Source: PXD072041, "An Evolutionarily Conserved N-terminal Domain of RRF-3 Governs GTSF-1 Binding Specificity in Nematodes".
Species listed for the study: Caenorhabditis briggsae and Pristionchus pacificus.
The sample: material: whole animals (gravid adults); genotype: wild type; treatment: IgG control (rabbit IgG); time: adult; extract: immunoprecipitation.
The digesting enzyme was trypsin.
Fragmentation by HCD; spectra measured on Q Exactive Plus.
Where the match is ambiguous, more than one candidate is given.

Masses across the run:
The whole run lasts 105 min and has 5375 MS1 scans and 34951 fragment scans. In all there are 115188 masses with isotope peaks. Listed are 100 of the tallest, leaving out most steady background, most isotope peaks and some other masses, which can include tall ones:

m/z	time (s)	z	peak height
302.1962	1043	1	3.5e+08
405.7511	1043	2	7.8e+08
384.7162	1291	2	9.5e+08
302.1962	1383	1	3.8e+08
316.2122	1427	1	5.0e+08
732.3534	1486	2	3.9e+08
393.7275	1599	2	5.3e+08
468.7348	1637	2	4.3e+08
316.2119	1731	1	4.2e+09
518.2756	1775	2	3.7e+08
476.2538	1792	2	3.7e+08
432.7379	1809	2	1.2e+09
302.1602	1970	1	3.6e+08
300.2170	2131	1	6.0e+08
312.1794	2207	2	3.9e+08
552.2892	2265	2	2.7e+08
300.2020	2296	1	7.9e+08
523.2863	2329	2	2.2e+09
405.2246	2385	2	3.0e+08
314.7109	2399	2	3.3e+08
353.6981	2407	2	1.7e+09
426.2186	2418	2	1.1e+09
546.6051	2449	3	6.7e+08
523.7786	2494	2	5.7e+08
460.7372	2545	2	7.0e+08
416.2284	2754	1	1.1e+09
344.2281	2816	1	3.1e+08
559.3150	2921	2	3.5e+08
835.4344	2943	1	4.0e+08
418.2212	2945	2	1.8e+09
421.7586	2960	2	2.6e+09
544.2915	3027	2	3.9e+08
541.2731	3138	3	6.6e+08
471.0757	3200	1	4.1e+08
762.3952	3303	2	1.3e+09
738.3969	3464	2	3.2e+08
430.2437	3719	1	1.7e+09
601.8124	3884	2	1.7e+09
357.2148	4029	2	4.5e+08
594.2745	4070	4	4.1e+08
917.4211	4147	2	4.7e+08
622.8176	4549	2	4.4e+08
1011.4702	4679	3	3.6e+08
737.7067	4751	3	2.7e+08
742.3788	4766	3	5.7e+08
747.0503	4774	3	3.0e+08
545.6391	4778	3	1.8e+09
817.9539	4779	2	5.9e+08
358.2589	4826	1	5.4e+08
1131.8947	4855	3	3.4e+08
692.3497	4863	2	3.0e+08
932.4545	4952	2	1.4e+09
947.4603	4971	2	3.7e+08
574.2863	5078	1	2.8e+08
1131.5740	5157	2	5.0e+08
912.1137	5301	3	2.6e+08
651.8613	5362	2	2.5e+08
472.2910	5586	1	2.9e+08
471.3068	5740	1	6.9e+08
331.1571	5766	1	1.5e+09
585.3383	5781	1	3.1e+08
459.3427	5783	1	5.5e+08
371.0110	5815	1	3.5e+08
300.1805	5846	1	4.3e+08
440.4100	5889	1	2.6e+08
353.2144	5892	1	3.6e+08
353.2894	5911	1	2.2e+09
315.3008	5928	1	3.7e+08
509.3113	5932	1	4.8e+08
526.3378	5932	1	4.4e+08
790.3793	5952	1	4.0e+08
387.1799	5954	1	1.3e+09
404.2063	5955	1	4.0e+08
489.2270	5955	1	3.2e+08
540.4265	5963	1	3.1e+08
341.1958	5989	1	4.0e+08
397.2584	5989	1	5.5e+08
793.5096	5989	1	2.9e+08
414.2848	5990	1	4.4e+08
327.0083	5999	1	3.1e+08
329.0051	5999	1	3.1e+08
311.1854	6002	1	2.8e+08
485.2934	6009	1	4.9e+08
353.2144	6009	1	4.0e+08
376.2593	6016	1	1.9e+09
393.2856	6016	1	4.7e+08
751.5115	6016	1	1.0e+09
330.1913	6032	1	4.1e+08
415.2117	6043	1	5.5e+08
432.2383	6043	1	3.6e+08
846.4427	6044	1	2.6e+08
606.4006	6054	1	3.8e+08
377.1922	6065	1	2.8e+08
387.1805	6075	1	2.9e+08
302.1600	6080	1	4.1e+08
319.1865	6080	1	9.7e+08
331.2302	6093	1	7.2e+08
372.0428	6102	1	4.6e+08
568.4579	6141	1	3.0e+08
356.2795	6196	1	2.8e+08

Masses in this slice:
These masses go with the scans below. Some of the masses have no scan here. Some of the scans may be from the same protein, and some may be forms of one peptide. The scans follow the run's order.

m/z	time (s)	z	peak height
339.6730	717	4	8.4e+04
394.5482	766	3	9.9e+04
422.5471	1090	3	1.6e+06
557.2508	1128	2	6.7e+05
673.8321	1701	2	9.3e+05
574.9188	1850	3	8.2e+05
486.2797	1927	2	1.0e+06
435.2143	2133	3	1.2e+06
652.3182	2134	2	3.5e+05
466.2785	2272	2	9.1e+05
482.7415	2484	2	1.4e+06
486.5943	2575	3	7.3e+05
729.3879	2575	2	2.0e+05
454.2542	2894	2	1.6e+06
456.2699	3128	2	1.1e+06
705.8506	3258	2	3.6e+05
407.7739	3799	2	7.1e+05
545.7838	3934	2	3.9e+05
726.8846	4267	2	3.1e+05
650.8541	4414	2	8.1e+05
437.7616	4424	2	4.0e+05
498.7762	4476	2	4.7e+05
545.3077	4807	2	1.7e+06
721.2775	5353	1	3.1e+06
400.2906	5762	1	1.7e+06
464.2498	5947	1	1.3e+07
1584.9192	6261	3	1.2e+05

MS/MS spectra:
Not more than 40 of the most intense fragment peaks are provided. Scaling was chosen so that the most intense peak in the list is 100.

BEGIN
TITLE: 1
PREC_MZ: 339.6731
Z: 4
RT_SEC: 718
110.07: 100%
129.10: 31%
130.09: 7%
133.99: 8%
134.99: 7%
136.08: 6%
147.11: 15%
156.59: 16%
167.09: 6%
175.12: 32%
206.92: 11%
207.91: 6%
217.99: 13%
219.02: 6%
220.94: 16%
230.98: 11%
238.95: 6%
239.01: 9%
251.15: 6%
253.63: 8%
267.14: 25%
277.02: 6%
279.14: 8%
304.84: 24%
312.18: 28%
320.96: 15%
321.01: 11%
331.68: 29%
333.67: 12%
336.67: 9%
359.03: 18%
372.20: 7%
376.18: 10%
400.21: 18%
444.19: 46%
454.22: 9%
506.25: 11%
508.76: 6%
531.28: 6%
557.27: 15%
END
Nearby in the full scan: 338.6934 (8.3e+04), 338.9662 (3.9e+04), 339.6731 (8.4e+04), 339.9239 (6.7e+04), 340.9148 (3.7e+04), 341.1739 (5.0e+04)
Identified fragments: 175.12: y1 +R; 312.18: y2 +H; 156.59: y2++; 506.25: y4 +GH; 253.63: y4++; 331.68: y6++ +GV; 400.21: y7++ +H; 267.14: y7+++; 304.84: y8+++ +L; 444.19: b4; 557.27: b5 +L; 376.18: b7++ +HG; 454.22: b9++ +VG; 251.15: int(LH); 110.07: Imm-H
Putative IDs: {"GRDDLHGVGHHR": "99%"}
Source protein: Eps-8 (WBGene00106314, A0A2A6BX54, Pristionchus pacificus)

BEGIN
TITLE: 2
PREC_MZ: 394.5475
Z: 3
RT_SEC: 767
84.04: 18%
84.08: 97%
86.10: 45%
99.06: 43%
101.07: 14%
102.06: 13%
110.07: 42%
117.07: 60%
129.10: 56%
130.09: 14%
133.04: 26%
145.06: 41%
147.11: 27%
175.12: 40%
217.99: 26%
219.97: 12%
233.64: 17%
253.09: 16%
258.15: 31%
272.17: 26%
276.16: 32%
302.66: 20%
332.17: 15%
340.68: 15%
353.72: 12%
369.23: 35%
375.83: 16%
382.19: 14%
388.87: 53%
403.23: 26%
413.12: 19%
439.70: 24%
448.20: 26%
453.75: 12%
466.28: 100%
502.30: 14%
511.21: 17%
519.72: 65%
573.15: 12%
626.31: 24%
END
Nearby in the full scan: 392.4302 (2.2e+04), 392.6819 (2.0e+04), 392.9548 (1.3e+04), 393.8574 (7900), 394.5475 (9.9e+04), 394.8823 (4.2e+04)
Identified fragments: 147.11: y1 +K; 276.16: y2 +E; 448.20: y4 +GD; 453.75: b8++; 129.10: y1-H2O; 130.09: y1-NH3; 258.15: y2-H2O; 302.66: b5-NH3++; 388.87: prec-NH3+++; 84.04: Imm-E-H2O; 84.08: Imm-K-NH3; 86.10: Imm-L/I; 101.07: Imm-Q; 102.06: Imm-E; 110.07: Imm-H
Putative IDs: {"KIHQNIGDEK": "90%"}
Source protein: Uncharacterized protein (WBGene00118229, A0A2A6D016, Pristionchus pacificus)

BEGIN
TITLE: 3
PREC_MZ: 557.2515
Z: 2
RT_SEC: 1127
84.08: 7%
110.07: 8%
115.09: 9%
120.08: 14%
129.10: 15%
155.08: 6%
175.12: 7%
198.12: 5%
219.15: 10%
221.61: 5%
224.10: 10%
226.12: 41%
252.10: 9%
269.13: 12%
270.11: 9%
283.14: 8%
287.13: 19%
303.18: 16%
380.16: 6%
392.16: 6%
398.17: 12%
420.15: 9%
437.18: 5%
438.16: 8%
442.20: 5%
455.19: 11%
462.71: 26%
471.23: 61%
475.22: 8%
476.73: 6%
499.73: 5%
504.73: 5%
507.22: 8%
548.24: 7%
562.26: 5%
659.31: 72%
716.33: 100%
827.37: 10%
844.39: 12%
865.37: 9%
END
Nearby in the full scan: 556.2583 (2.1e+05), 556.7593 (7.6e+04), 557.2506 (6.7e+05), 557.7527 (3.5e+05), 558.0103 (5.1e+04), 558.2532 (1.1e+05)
Identified fragments: 175.12: y1 +R; 303.18: y3 +AG; 475.22: y5 +GD; 562.26: y6 +S; 659.31: y7 +P; 716.33: y8 +G; 844.39: y9 +Q; 471.23: y10++ +P; 499.73: y11++ +G; 270.11: b3 +DGP; 398.17: b4 +Q; 455.19: b5 +G; 827.37: y9-NH3; 462.71: y10-NH3++; 252.10: b3-H2O; 380.16: b4-H2O; 437.18: b5-H2O; 438.16: b5-NH3; 548.24: prec-H2O++; 155.08: int(GP); 198.12: int(PQ-CO); 226.12: int(PQ); 283.14: int(GPQ)
Putative IDs: {"DGPQGPSGDAGR": "99%"}
Source protein: Collagen (WBGene00114879, A0A454Y6N5, Pristionchus pacificus)

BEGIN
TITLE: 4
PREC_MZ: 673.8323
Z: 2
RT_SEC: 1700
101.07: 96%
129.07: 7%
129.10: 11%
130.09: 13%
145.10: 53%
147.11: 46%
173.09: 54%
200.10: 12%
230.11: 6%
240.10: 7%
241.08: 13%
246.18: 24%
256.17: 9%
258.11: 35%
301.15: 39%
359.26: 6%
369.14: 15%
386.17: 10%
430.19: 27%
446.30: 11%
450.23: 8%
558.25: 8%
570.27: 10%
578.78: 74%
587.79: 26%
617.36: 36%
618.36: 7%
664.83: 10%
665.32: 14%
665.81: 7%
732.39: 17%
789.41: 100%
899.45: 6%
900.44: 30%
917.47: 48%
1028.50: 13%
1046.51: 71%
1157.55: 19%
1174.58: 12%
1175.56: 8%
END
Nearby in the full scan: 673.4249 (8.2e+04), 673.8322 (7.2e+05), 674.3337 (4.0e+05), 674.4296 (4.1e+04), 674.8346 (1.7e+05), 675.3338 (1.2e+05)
Identified fragments: 147.11: y1 +K; 246.18: y2 +V; 359.26: y3 +L; 446.30: y4 +S; 617.36: y6 +GN; 732.39: y7 +D; 789.41: y8 +G; 917.47: y9 +Q; 1046.51: y10 +E; 1174.58: y11 +Q; 587.79: y11++; 173.09: b2 +TA; 301.15: b3 +Q; 430.19: b4 +E; 558.25: b5 +Q; 129.10: y1-H2O; 130.09: y1-NH3; 899.45: y9-H2O; 900.44: y9-NH3; 450.23: y9-H2O++; 1028.50: y10-H2O; 1157.55: y11-NH3; 578.78: y11-H2O++; 145.10: a2; 664.83: prec-H2O++; 665.32: prec-NH3++; 200.10: int(AQ); 230.11: int(QE-CO); 240.10: int(QE-H2O); 258.11: int(QE); 386.17: int(QEQ); 101.07: Imm-Q
Putative IDs: {"TAQEQGDGNSLVK": "99%"}
Source protein: Mitochondrial import inner membrane translocase subunit TIM50 (WBGene00272985, A0A2A6C788, Pristionchus pacificus)

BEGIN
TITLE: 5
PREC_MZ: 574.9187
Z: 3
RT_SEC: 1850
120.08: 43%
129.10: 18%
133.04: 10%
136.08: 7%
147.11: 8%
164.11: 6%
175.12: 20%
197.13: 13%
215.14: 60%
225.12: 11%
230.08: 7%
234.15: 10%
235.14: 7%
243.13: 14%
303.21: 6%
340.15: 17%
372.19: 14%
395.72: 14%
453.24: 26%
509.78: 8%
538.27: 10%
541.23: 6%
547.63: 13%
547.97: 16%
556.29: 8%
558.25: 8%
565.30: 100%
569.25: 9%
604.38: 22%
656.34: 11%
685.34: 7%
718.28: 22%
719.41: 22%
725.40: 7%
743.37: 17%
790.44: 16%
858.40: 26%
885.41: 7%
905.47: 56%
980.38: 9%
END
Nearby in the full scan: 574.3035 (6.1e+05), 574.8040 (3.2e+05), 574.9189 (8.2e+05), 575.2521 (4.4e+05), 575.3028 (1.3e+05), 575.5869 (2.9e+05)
Identified fragments: 147.11: y1 +K; 234.15: y2 +S; 656.34: y6; 743.37: y7 +S; 372.19: y7++; 858.40: y8 +D; 558.25: b5; 718.28: b6 +C(cam); 980.38: b8 +FD; 129.10: y1-H2O; 541.23: b5-NH3; 569.25: prec-NH3+++; 120.08: Imm-F; 133.04: Imm-C(cam)
Putative IDs: {"KGEENC(cam)FDSGDHLSK": "99%"}
Source protein: Uncharacterized protein (WBGene00118229, A0A2A6D016, Pristionchus pacificus)

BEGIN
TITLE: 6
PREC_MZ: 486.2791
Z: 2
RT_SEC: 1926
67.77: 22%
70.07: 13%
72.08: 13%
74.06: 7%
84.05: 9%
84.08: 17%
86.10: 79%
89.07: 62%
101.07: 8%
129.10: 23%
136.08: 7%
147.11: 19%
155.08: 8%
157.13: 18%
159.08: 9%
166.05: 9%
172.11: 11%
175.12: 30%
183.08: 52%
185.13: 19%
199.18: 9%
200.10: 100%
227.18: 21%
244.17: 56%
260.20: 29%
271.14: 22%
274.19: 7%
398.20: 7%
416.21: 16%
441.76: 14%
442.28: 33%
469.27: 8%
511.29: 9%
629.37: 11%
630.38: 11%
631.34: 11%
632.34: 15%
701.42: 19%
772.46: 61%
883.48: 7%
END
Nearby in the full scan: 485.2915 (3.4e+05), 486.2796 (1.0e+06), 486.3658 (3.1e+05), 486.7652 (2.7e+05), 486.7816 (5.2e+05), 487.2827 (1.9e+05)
Identified fragments: 147.11: y1 +K; 244.17: y2 +P; 701.42: y7; 772.46: y8 +A; 200.10: b2 +AQ; 271.14: b3 +A; 129.10: y1-H2O; 883.48: y9-NH3; 441.76: y9-H2O++; 183.08: b2-NH3; 172.11: a2; 157.13: int(AI-CO); 185.13: int(AI); 70.07: Imm-P; 74.06: Imm-T; 84.05: Imm-Q-NH3; 84.08: Imm-K-NH3; 86.10: Imm-L/I; 101.07: Imm-Q
Putative IDs: {"AQAATTAIPK": "99%"}
Source protein: HTH La-type RNA-binding domain-containing protein (WBGene00118081, A0A8R1YMS1, Pristionchus pacificus)

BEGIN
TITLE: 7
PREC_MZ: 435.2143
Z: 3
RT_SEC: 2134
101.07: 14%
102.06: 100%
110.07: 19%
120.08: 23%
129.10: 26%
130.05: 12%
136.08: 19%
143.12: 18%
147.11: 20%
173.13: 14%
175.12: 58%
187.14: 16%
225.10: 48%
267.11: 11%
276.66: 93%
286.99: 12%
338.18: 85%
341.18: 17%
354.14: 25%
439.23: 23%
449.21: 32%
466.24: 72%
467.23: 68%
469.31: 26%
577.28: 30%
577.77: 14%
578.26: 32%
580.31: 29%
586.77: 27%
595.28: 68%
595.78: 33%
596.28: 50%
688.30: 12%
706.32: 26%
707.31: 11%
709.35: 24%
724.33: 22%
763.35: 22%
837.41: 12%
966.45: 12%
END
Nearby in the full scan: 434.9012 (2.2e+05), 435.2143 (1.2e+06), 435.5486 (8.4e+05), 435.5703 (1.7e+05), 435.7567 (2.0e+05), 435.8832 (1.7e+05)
Identified fragments: 175.12: y1 +R; 466.24: y3 +QY; 595.28: y4 +E; 724.33: y5 +E; 837.41: y6 +I; 595.78: y9++ +SHE; 338.18: b3 +LSH; 467.23: b4 +E; 580.31: b5 +I; 709.35: b6 +E; 966.45: b8 +EQ; 577.28: y4-H2O; 578.26: y4-NH3; 706.32: y5-H2O; 586.77: y9-H2O++; 449.21: b4-H2O; 173.13: a2; 439.23: a4; 225.10: int(SH); 267.11: int(HE); 354.14: int(SHE); 101.07: Imm-Q; 102.06: Imm-E; 110.07: Imm-H; 136.08: Imm-Y
Putative IDs: {"LSHEIEEQYR": "99%"}
Source protein: Mitochondrial import inner membrane translocase subunit TIM50 (WBGene00272985, A0A2A6C788, Pristionchus pacificus)

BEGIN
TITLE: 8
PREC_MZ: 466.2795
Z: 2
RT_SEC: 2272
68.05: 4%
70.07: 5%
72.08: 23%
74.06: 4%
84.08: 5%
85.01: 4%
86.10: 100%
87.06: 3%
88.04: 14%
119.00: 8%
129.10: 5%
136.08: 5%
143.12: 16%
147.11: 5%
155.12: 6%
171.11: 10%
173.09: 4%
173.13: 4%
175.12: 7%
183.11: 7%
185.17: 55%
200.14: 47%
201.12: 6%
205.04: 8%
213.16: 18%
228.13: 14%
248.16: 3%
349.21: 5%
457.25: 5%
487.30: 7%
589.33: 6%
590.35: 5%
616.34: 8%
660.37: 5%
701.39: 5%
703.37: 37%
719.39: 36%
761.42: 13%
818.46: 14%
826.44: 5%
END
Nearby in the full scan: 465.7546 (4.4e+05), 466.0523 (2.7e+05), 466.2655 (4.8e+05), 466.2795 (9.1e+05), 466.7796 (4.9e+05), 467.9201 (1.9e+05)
Identified fragments: 147.11: y1 +K; 248.16: y2 +T; 349.21: y3 +T; 590.35: y5 +QL; 719.39: y6 +E; 818.46: y7 +V; 213.16: b2 +IV; 129.10: y1-H2O; 701.39: y6-H2O; 185.17: a2; 72.08: Imm-V; 74.06: Imm-T; 84.08: Imm-K-NH3; 86.10: Imm-L/I
Putative IDs: {"IVEQLTTK": "90%", "IVEDKSLK": "5%"}
More than one peptide fits the precursor and some of the fragments.
Source protein: Aminomethyltransferase (WBGene00108552, A0A2A6CRY8, Pristionchus pacificus)

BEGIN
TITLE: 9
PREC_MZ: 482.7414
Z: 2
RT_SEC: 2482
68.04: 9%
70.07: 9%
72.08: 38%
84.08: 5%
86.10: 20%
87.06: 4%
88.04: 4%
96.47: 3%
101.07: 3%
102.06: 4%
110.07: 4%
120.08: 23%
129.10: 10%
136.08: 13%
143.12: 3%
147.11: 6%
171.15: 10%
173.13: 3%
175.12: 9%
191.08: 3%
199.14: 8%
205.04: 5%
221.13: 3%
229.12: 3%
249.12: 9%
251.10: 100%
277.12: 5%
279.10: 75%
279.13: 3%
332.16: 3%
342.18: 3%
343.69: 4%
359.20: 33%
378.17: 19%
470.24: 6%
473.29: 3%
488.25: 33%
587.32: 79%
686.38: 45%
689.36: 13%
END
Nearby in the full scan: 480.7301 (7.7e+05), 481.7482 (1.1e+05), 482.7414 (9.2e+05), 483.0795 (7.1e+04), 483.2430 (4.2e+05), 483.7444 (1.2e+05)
Identified fragments: 175.12: y1 +R; 359.20: y3 +PS; 488.25: y4 +E; 587.32: y5 +V; 686.38: y6 +V; 343.69: y6++; 279.10: b2 +DY; 378.17: b3 +V; 342.18: y3-NH3; 470.24: y4-H2O; 88.04: a1; 251.10: a2; 171.15: int(VV-CO); 199.14: int(VV); 229.12: int(VE); 70.07: Imm-P; 72.08: Imm-V; 102.06: Imm-E; 136.08: Imm-Y
Putative IDs: {"DYVVEPSR": "99%"}
Source protein: Mitochondrial import inner membrane translocase subunit TIM50 (WBGene00272985, A0A2A6C788, Pristionchus pacificus)

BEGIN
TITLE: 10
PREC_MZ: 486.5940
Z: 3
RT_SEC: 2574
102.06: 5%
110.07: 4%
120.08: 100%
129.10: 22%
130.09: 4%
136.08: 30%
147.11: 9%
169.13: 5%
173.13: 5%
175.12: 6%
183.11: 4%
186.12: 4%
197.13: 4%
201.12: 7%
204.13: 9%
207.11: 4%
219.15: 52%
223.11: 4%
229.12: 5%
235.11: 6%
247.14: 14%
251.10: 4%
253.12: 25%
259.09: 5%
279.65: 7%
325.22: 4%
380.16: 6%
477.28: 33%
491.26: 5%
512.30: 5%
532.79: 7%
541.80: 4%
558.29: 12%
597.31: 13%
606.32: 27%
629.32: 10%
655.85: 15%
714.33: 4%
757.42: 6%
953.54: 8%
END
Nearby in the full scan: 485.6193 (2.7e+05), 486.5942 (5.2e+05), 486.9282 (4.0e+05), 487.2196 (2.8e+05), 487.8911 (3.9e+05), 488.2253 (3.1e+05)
Identified fragments: 147.11: y1 +K; 204.13: y2 +G; 558.29: y6; 279.65: y6++; 629.32: y7 +A; 757.42: y8 +K; 953.54: y10 +PV; 477.28: y10++; 541.80: y11++ +E; 606.32: y12++ +E; 655.85: y13++ +V; 247.14: b2 +FV; 129.10: y1-H2O; 130.09: y1-NH3; 186.12: y2-H2O; 532.79: y11-H2O++; 597.31: y12-H2O++; 219.15: a2; 169.13: int(PV-CO); 197.13: int(PV); 201.12: int(VE-CO); 229.12: int(VE); 259.09: int(EE); 325.22: int(PVK); 102.06: Imm-E; 120.08: Imm-F
Putative IDs: {"FVEEPVKAPAGEGK": "99%"}
Source protein: Mitochondrial import inner membrane translocase subunit TIM50 (WBGene00272985, A0A2A6C788, Pristionchus pacificus)

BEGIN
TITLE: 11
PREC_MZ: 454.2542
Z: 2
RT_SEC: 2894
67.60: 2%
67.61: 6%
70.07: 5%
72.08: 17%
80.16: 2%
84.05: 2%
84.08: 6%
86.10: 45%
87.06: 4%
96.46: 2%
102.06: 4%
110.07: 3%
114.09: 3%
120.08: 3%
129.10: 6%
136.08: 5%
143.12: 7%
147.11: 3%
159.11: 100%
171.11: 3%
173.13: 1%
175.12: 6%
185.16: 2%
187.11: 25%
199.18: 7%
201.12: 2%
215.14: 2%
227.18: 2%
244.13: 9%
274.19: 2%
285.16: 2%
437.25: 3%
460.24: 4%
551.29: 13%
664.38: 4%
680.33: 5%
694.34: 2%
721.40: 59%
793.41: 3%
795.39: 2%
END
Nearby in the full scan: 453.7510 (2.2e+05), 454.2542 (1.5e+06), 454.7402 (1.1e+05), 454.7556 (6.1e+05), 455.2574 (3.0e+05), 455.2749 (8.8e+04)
Identified fragments: 175.12: y1 +R; 274.19: y2 +V; 437.25: y3 +Y; 551.29: y4 +N; 664.38: y5 +I; 721.40: y6 +G; 187.11: b2 +SV; 244.13: b3 +G; 159.11: a2; 143.12: int(GI-CO); 171.11: int(GI); 285.16: int(GIN); 72.08: Imm-V; 86.10: Imm-L/I; 87.06: Imm-N; 136.08: Imm-Y
Putative IDs: {"SVGINYVR": "99%"}
Source protein: ATP synthase subunit epsilon, mitochondrial (WBGene00304319, A0A8R1Z7R9, Pristionchus pacificus)

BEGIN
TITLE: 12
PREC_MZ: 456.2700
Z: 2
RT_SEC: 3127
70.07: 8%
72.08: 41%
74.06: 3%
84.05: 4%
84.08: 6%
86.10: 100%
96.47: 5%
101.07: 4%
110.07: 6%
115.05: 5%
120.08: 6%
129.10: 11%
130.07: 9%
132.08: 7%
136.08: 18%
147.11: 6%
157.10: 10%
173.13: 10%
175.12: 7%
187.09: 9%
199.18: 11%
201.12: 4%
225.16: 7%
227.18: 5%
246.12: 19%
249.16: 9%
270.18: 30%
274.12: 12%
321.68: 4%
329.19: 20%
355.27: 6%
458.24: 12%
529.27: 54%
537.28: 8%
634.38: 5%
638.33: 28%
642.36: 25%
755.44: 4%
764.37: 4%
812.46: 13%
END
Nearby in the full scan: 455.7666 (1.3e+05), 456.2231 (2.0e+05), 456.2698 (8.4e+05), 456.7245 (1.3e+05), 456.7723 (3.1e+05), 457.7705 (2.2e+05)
Identified fragments: 175.12: y1 +R; 329.19: y3 +PG; 458.24: y4 +E; 529.27: y5 +A; 642.36: y6 +I; 321.68: y6++; 755.44: y7 +L; 812.46: y8 +G; 157.10: b2 +VG; 270.18: b3 +L; 129.10: a2; 199.18: int(LI-CO); 227.18: int(LI); 70.07: Imm-P; 72.08: Imm-V; 84.05: Imm-E-H2O; 86.10: Imm-L/I
Putative IDs: {"VGLIAEPGR": "99%"}
Source protein: Aminomethyltransferase (WBGene00108552, A0A2A6CRY8, Pristionchus pacificus)

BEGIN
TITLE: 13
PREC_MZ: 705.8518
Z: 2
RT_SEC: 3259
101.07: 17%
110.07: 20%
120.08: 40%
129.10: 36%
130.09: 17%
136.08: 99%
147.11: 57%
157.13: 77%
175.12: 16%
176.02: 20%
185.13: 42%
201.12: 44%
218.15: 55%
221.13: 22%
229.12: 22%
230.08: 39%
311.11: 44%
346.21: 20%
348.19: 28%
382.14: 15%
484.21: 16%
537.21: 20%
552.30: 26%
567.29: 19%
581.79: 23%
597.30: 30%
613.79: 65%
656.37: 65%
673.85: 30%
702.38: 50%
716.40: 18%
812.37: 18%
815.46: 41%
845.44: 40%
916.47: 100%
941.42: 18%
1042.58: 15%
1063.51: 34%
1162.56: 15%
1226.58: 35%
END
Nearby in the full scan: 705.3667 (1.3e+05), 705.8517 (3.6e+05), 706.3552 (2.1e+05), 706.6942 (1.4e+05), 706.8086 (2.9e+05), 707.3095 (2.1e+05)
Identified fragments: 147.11: y1 +K; 218.15: y2 +A; 346.21: y3 +Q; 716.40: y6 +QEL; 845.44: y7 +E; 916.47: y8 +A; 1063.51: y9 +M(ox); 1226.58: y10 +Y; 613.79: y10++; 185.13: b2 +AI; 348.19: b3 +Y; 129.10: y1-H2O; 130.09: y1-NH3; 201.12: y2-NH3; 581.79: y10-CH4SO++; 157.13: a2; 673.85: prec-CH4SO++; 311.11: int(YM(ox)); 382.14: int(YM(ox)A); 101.07: Imm-Q; 136.08: Imm-Y
Putative IDs: {"AIYM(ox)AEQELQAK": "99%"}
Source protein: Mitochondrial import inner membrane translocase subunit TIM50 (WBGene00272985, A0A2A6C788, Pristionchus pacificus)

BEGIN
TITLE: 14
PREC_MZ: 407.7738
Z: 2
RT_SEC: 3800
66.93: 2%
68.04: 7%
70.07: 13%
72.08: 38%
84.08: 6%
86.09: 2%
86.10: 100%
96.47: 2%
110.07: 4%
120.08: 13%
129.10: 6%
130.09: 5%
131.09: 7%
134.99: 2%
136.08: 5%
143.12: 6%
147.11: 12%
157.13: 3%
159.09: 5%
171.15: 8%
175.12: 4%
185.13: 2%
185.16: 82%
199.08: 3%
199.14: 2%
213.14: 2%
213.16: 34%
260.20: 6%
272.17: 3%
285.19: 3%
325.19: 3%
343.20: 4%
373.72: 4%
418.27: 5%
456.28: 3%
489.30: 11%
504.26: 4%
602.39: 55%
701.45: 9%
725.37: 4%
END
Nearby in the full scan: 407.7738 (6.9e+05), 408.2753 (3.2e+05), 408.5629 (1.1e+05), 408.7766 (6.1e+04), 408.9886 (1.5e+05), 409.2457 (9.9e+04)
Identified fragments: 147.11: y1 +K; 260.20: y2 +L; 418.27: y4 +SA; 489.30: y5 +A; 602.39: y6 +L; 701.45: y7 +V; 213.16: b2 +LV; 129.10: y1-H2O; 130.09: y1-NH3; 185.16: a2; 157.13: int(LA-CO); 185.13: int(LA); 343.20: int(LASA); 72.08: Imm-V; 84.08: Imm-K-NH3; 86.10: Imm-L/I
Putative IDs: {"LVLASALK": "95%"}
Source protein: Odr-4 (WBGene00275875, A0A2A6BB51, Pristionchus pacificus)

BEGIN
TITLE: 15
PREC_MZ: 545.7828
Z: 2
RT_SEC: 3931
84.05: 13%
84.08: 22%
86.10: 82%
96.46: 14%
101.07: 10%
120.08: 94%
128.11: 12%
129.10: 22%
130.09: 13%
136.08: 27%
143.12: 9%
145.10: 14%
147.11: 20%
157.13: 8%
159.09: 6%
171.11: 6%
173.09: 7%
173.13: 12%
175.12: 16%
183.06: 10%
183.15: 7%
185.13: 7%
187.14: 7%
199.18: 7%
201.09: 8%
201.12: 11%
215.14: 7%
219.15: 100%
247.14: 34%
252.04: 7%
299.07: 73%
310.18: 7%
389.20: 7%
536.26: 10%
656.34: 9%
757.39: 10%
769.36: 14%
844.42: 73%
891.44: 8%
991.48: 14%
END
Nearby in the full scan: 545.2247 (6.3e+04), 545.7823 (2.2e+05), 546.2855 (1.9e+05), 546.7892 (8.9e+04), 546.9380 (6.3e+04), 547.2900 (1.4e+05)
Identified fragments: 147.11: y1 +K; 310.18: y2 +Y; 656.34: y5 +AQF; 757.39: y6 +T; 844.42: y7 +S; 991.48: y8 +F; 247.14: b2 +VF; 129.10: y1-H2O; 130.09: y1-NH3; 219.15: a2; 145.10: int(TA-CO); 173.09: int(TA); 84.05: Imm-Q-NH3; 84.08: Imm-K-NH3; 101.07: Imm-Q; 120.08: Imm-F; 136.08: Imm-Y
Putative IDs: {"VFSTAQFYK": "99%"}
Source protein: Large ribosomal subunit protein mL38 (WBGene00274120, A0A2A6BKL3, Pristionchus pacificus)

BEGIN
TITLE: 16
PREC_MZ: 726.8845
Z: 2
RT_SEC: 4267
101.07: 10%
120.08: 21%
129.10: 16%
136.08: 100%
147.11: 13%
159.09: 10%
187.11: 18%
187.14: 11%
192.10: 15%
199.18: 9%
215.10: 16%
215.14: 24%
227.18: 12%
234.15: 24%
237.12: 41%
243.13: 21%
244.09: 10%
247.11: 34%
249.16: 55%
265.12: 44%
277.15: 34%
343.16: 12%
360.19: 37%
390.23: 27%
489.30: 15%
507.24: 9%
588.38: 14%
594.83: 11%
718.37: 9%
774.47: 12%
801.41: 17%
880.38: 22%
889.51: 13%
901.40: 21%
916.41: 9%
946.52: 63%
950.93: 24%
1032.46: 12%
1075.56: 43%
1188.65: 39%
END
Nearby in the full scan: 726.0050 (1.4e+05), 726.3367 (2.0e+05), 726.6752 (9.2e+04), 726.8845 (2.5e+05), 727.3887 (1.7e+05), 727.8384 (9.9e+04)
Identified fragments: 147.11: y1 +K; 234.15: y2 +S; 390.23: y4 +GV; 489.30: y5 +V; 588.38: y6 +V; 774.47: y8 +SV; 889.51: y9 +D; 946.52: y10 +G; 1075.56: y11 +E; 1188.65: y12 +L; 594.83: y12++; 265.12: b2 +YT; 507.24: b4 +LE; 129.10: y1-H2O; 247.11: b2-H2O; 360.19: b3-H2O; 237.12: a2; 718.37: prec-NH3++; 187.11: int(SV); 187.14: int(TL-CO); 215.14: int(TL); 243.13: int(LE); 136.08: Imm-Y
Putative IDs: {"YTLEGDSVVVGVSK": "99%"}
Source protein: ABC transporter ATP-binding protein (WBGene00115900, A0A8R1YJA7, Pristionchus pacificus)

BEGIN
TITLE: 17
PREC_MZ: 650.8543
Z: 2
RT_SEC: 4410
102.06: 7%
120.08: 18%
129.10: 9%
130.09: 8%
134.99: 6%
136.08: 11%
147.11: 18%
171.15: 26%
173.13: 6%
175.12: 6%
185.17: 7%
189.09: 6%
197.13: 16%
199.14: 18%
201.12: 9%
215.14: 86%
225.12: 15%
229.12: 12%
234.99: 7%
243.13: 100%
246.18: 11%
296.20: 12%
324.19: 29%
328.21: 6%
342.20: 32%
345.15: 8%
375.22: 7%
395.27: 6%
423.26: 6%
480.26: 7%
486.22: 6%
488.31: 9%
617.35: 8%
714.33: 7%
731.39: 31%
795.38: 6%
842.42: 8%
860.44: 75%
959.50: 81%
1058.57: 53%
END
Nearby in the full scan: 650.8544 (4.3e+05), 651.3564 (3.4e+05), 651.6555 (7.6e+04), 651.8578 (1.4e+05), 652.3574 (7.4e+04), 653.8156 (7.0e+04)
Identified fragments: 147.11: y1 +K; 246.18: y2 +V; 375.22: y3 +E; 488.31: y4 +L; 617.35: y5 +E; 731.39: y6 +N; 860.44: y7 +E; 959.50: y8 +V; 480.26: y8++; 1058.57: y9 +V; 243.13: b2 +EL; 342.20: b3 +V; 129.10: y1-H2O; 130.09: y1-NH3; 842.42: y7-H2O; 225.12: b2-H2O; 324.19: b3-H2O; 423.26: b4-H2O; 102.06: a1; 215.14: a2; 171.15: int(VV-CO); 199.14: int(VV); 201.12: int(VE-CO); 229.12: int(VE); 486.22: int(ENEL)
Putative IDs: {"ELVVENELEVK": "99%"}
Source protein: HTH La-type RNA-binding domain-containing protein (WBGene00118081, A0A8R1YMS1, Pristionchus pacificus)

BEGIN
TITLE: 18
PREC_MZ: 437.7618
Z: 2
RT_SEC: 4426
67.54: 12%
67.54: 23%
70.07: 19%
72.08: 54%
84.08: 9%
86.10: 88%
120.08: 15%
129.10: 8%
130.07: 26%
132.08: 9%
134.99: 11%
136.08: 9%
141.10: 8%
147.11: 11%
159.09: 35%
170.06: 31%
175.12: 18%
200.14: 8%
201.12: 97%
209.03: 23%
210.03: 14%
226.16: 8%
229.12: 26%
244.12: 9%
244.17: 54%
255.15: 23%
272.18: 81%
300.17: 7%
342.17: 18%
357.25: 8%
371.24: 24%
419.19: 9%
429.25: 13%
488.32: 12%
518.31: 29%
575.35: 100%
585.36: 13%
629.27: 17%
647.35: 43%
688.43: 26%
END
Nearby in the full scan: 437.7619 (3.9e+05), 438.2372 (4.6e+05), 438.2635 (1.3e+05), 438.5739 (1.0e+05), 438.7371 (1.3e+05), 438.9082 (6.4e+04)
Identified fragments: 175.12: y1 +R; 488.32: y4 +LVT; 575.35: y5 +S; 688.43: y6 +I; 300.17: b2 +WI; 272.18: a2; 429.25: prec-NH3++; 201.12: int(IS); 72.08: Imm-V; 86.10: Imm-L/I; 159.09: Imm-W
Putative IDs: {"WISLVTR": "95%"}
Source protein: Odr-4 (WBGene00275875, A0A2A6BB51, Pristionchus pacificus)

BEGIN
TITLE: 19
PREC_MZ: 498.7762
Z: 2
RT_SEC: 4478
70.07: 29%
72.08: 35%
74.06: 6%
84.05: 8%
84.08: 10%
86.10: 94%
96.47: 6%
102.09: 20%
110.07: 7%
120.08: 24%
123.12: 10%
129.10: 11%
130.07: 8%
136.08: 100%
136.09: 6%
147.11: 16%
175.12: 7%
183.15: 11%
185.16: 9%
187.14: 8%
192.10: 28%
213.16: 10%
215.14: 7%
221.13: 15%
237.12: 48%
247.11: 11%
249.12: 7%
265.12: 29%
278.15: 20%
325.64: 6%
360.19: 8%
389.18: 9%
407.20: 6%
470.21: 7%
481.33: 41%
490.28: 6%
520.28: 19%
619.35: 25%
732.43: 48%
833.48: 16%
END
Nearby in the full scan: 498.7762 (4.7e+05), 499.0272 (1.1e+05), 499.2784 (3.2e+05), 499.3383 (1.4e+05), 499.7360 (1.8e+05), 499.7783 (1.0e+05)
Identified fragments: 147.11: y1 +K; 278.15: y2 +M; 407.20: y3 +E; 520.28: y4 +I; 619.35: y5 +V; 732.43: y6 +I; 833.48: y7 +T; 265.12: b2 +YT; 129.10: y1-H2O; 389.18: y3-H2O; 247.11: b2-H2O; 360.19: b3-H2O; 237.12: a2; 185.16: int(IV-CO); 187.14: int(TI-CO); 213.16: int(IV); 215.14: int(TI); 72.08: Imm-V; 74.06: Imm-T; 84.05: Imm-E-H2O; 84.08: Imm-K-NH3; 86.10: Imm-L/I; 136.08: Imm-Y
Putative IDs: {"YTIVIEMK": "99%"}
Source protein: Mitochondrial import inner membrane translocase subunit TIM50 (WBGene00272985, A0A2A6C788, Pristionchus pacificus)

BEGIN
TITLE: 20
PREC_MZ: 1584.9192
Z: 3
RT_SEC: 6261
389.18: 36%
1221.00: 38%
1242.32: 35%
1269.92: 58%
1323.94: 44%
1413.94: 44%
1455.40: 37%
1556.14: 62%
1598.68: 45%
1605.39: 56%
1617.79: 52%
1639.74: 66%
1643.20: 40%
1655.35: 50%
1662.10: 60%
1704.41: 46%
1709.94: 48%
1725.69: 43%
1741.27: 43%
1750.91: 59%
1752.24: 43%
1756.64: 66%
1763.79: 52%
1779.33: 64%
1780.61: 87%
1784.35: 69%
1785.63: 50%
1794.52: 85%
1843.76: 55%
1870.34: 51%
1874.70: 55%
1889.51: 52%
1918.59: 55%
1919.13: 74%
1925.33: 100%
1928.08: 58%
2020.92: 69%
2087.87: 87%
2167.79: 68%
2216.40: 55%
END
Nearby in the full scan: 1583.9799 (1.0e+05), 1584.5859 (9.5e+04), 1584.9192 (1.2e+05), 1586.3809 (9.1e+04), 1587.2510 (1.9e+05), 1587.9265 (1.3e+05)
Identified fragments: -
Putative IDs: unassigned

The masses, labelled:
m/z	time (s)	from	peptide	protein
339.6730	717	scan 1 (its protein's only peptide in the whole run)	GRDDLHGVGHHR	Eps-8 (A0A2A6BX54) (rests on one peptide)
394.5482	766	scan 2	KIHQNIGDEK	Uncharacterized protein (A0A2A6D016)
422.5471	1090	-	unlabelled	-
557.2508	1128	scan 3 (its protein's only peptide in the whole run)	DGPQGPSGDAGR	Collagen (A0A454Y6N5) (rests on one peptide)
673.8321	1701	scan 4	TAQEQGDGNSLVK	Mitochondrial import inner membrane translocase subunit TIM50 (A0A2A6C788)
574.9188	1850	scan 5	KGEENC(cam)FDSGDHLSK	Uncharacterized protein (A0A2A6D016)
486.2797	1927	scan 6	AQAATTAIPK	HTH La-type RNA-binding domain-containing protein (A0A8R1YMS1)
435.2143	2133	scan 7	LSHEIEEQYR	Mitochondrial import inner membrane translocase subunit TIM50 (A0A2A6C788)
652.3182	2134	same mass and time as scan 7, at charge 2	LSHEIEEQYR	Mitochondrial import inner membrane translocase subunit TIM50 (A0A2A6C788)
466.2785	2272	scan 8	IVEQLTTK	Aminomethyltransferase (A0A2A6CRY8)
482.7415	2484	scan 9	DYVVEPSR	Mitochondrial import inner membrane translocase subunit TIM50 (A0A2A6C788)
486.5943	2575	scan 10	FVEEPVKAPAGEGK	Mitochondrial import inner membrane translocase subunit TIM50 (A0A2A6C788)
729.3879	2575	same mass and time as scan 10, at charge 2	FVEEPVKAPAGEGK	Mitochondrial import inner membrane translocase subunit TIM50 (A0A2A6C788)
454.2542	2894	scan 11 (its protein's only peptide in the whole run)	SVGINYVR	ATP synthase subunit epsilon, mitochondrial (A0A8R1Z7R9) (rests on one peptide)
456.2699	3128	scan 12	VGLIAEPGR	Aminomethyltransferase (A0A2A6CRY8)
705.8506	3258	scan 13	AIYM(ox)AEQELQAK	Mitochondrial import inner membrane translocase subunit TIM50 (A0A2A6C788)
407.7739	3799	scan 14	LVLASALK	Odr-4 (A0A2A6BB51)
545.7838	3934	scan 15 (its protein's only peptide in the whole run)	VFSTAQFYK	Large ribosomal subunit protein mL38 (A0A2A6BKL3) (rests on one peptide)
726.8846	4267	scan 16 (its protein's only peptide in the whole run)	YTLEGDSVVVGVSK	ABC transporter ATP-binding protein (A0A8R1YJA7) (rests on one peptide)
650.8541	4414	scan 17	ELVVENELEVK	HTH La-type RNA-binding domain-containing protein (A0A8R1YMS1)
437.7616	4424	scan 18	WISLVTR	Odr-4 (A0A2A6BB51)
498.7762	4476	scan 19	YTIVIEMK	Mitochondrial import inner membrane translocase subunit TIM50 (A0A2A6C788)
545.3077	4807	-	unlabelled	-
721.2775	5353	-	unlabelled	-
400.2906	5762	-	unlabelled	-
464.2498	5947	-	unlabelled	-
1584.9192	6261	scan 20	unlabelled	-

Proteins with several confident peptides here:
- Scans 2 and 5: 2 peptides of Uncharacterized protein (WBGene00118229, A0A2A6D016, Pristionchus pacificus). These scans cover residues 133-147 and 170-179 of its 240 residues.
- Scans 4, 7, 9, 10, 13 and 19: 6 peptides of Mitochondrial import inner membrane translocase subunit TIM50 (WBGene00272985, A0A2A6C788, Pristionchus pacificus). These scans cover residues 129-142, 147-156, 254-261, 278-285 and 446-470 of its 485 residues.
- Scans 6 and 17: 2 peptides of HTH La-type RNA-binding domain-containing protein (WBGene00118081, A0A8R1YMS1, Pristionchus pacificus). These scans cover residues 985-994 and 1203-1213 of its 1234 residues.
- Scans 8 and 12: 2 peptides of Aminomethyltransferase (WBGene00108552, A0A2A6CRY8, Pristionchus pacificus). These scans cover residues 314-321 and 328-336 of its 413 residues.
- Scans 14 and 18: 2 peptides of Odr-4 (WBGene00275875, A0A2A6BB51, Pristionchus pacificus). These scans cover residues 126-133 and 191-197 of its 454 residues.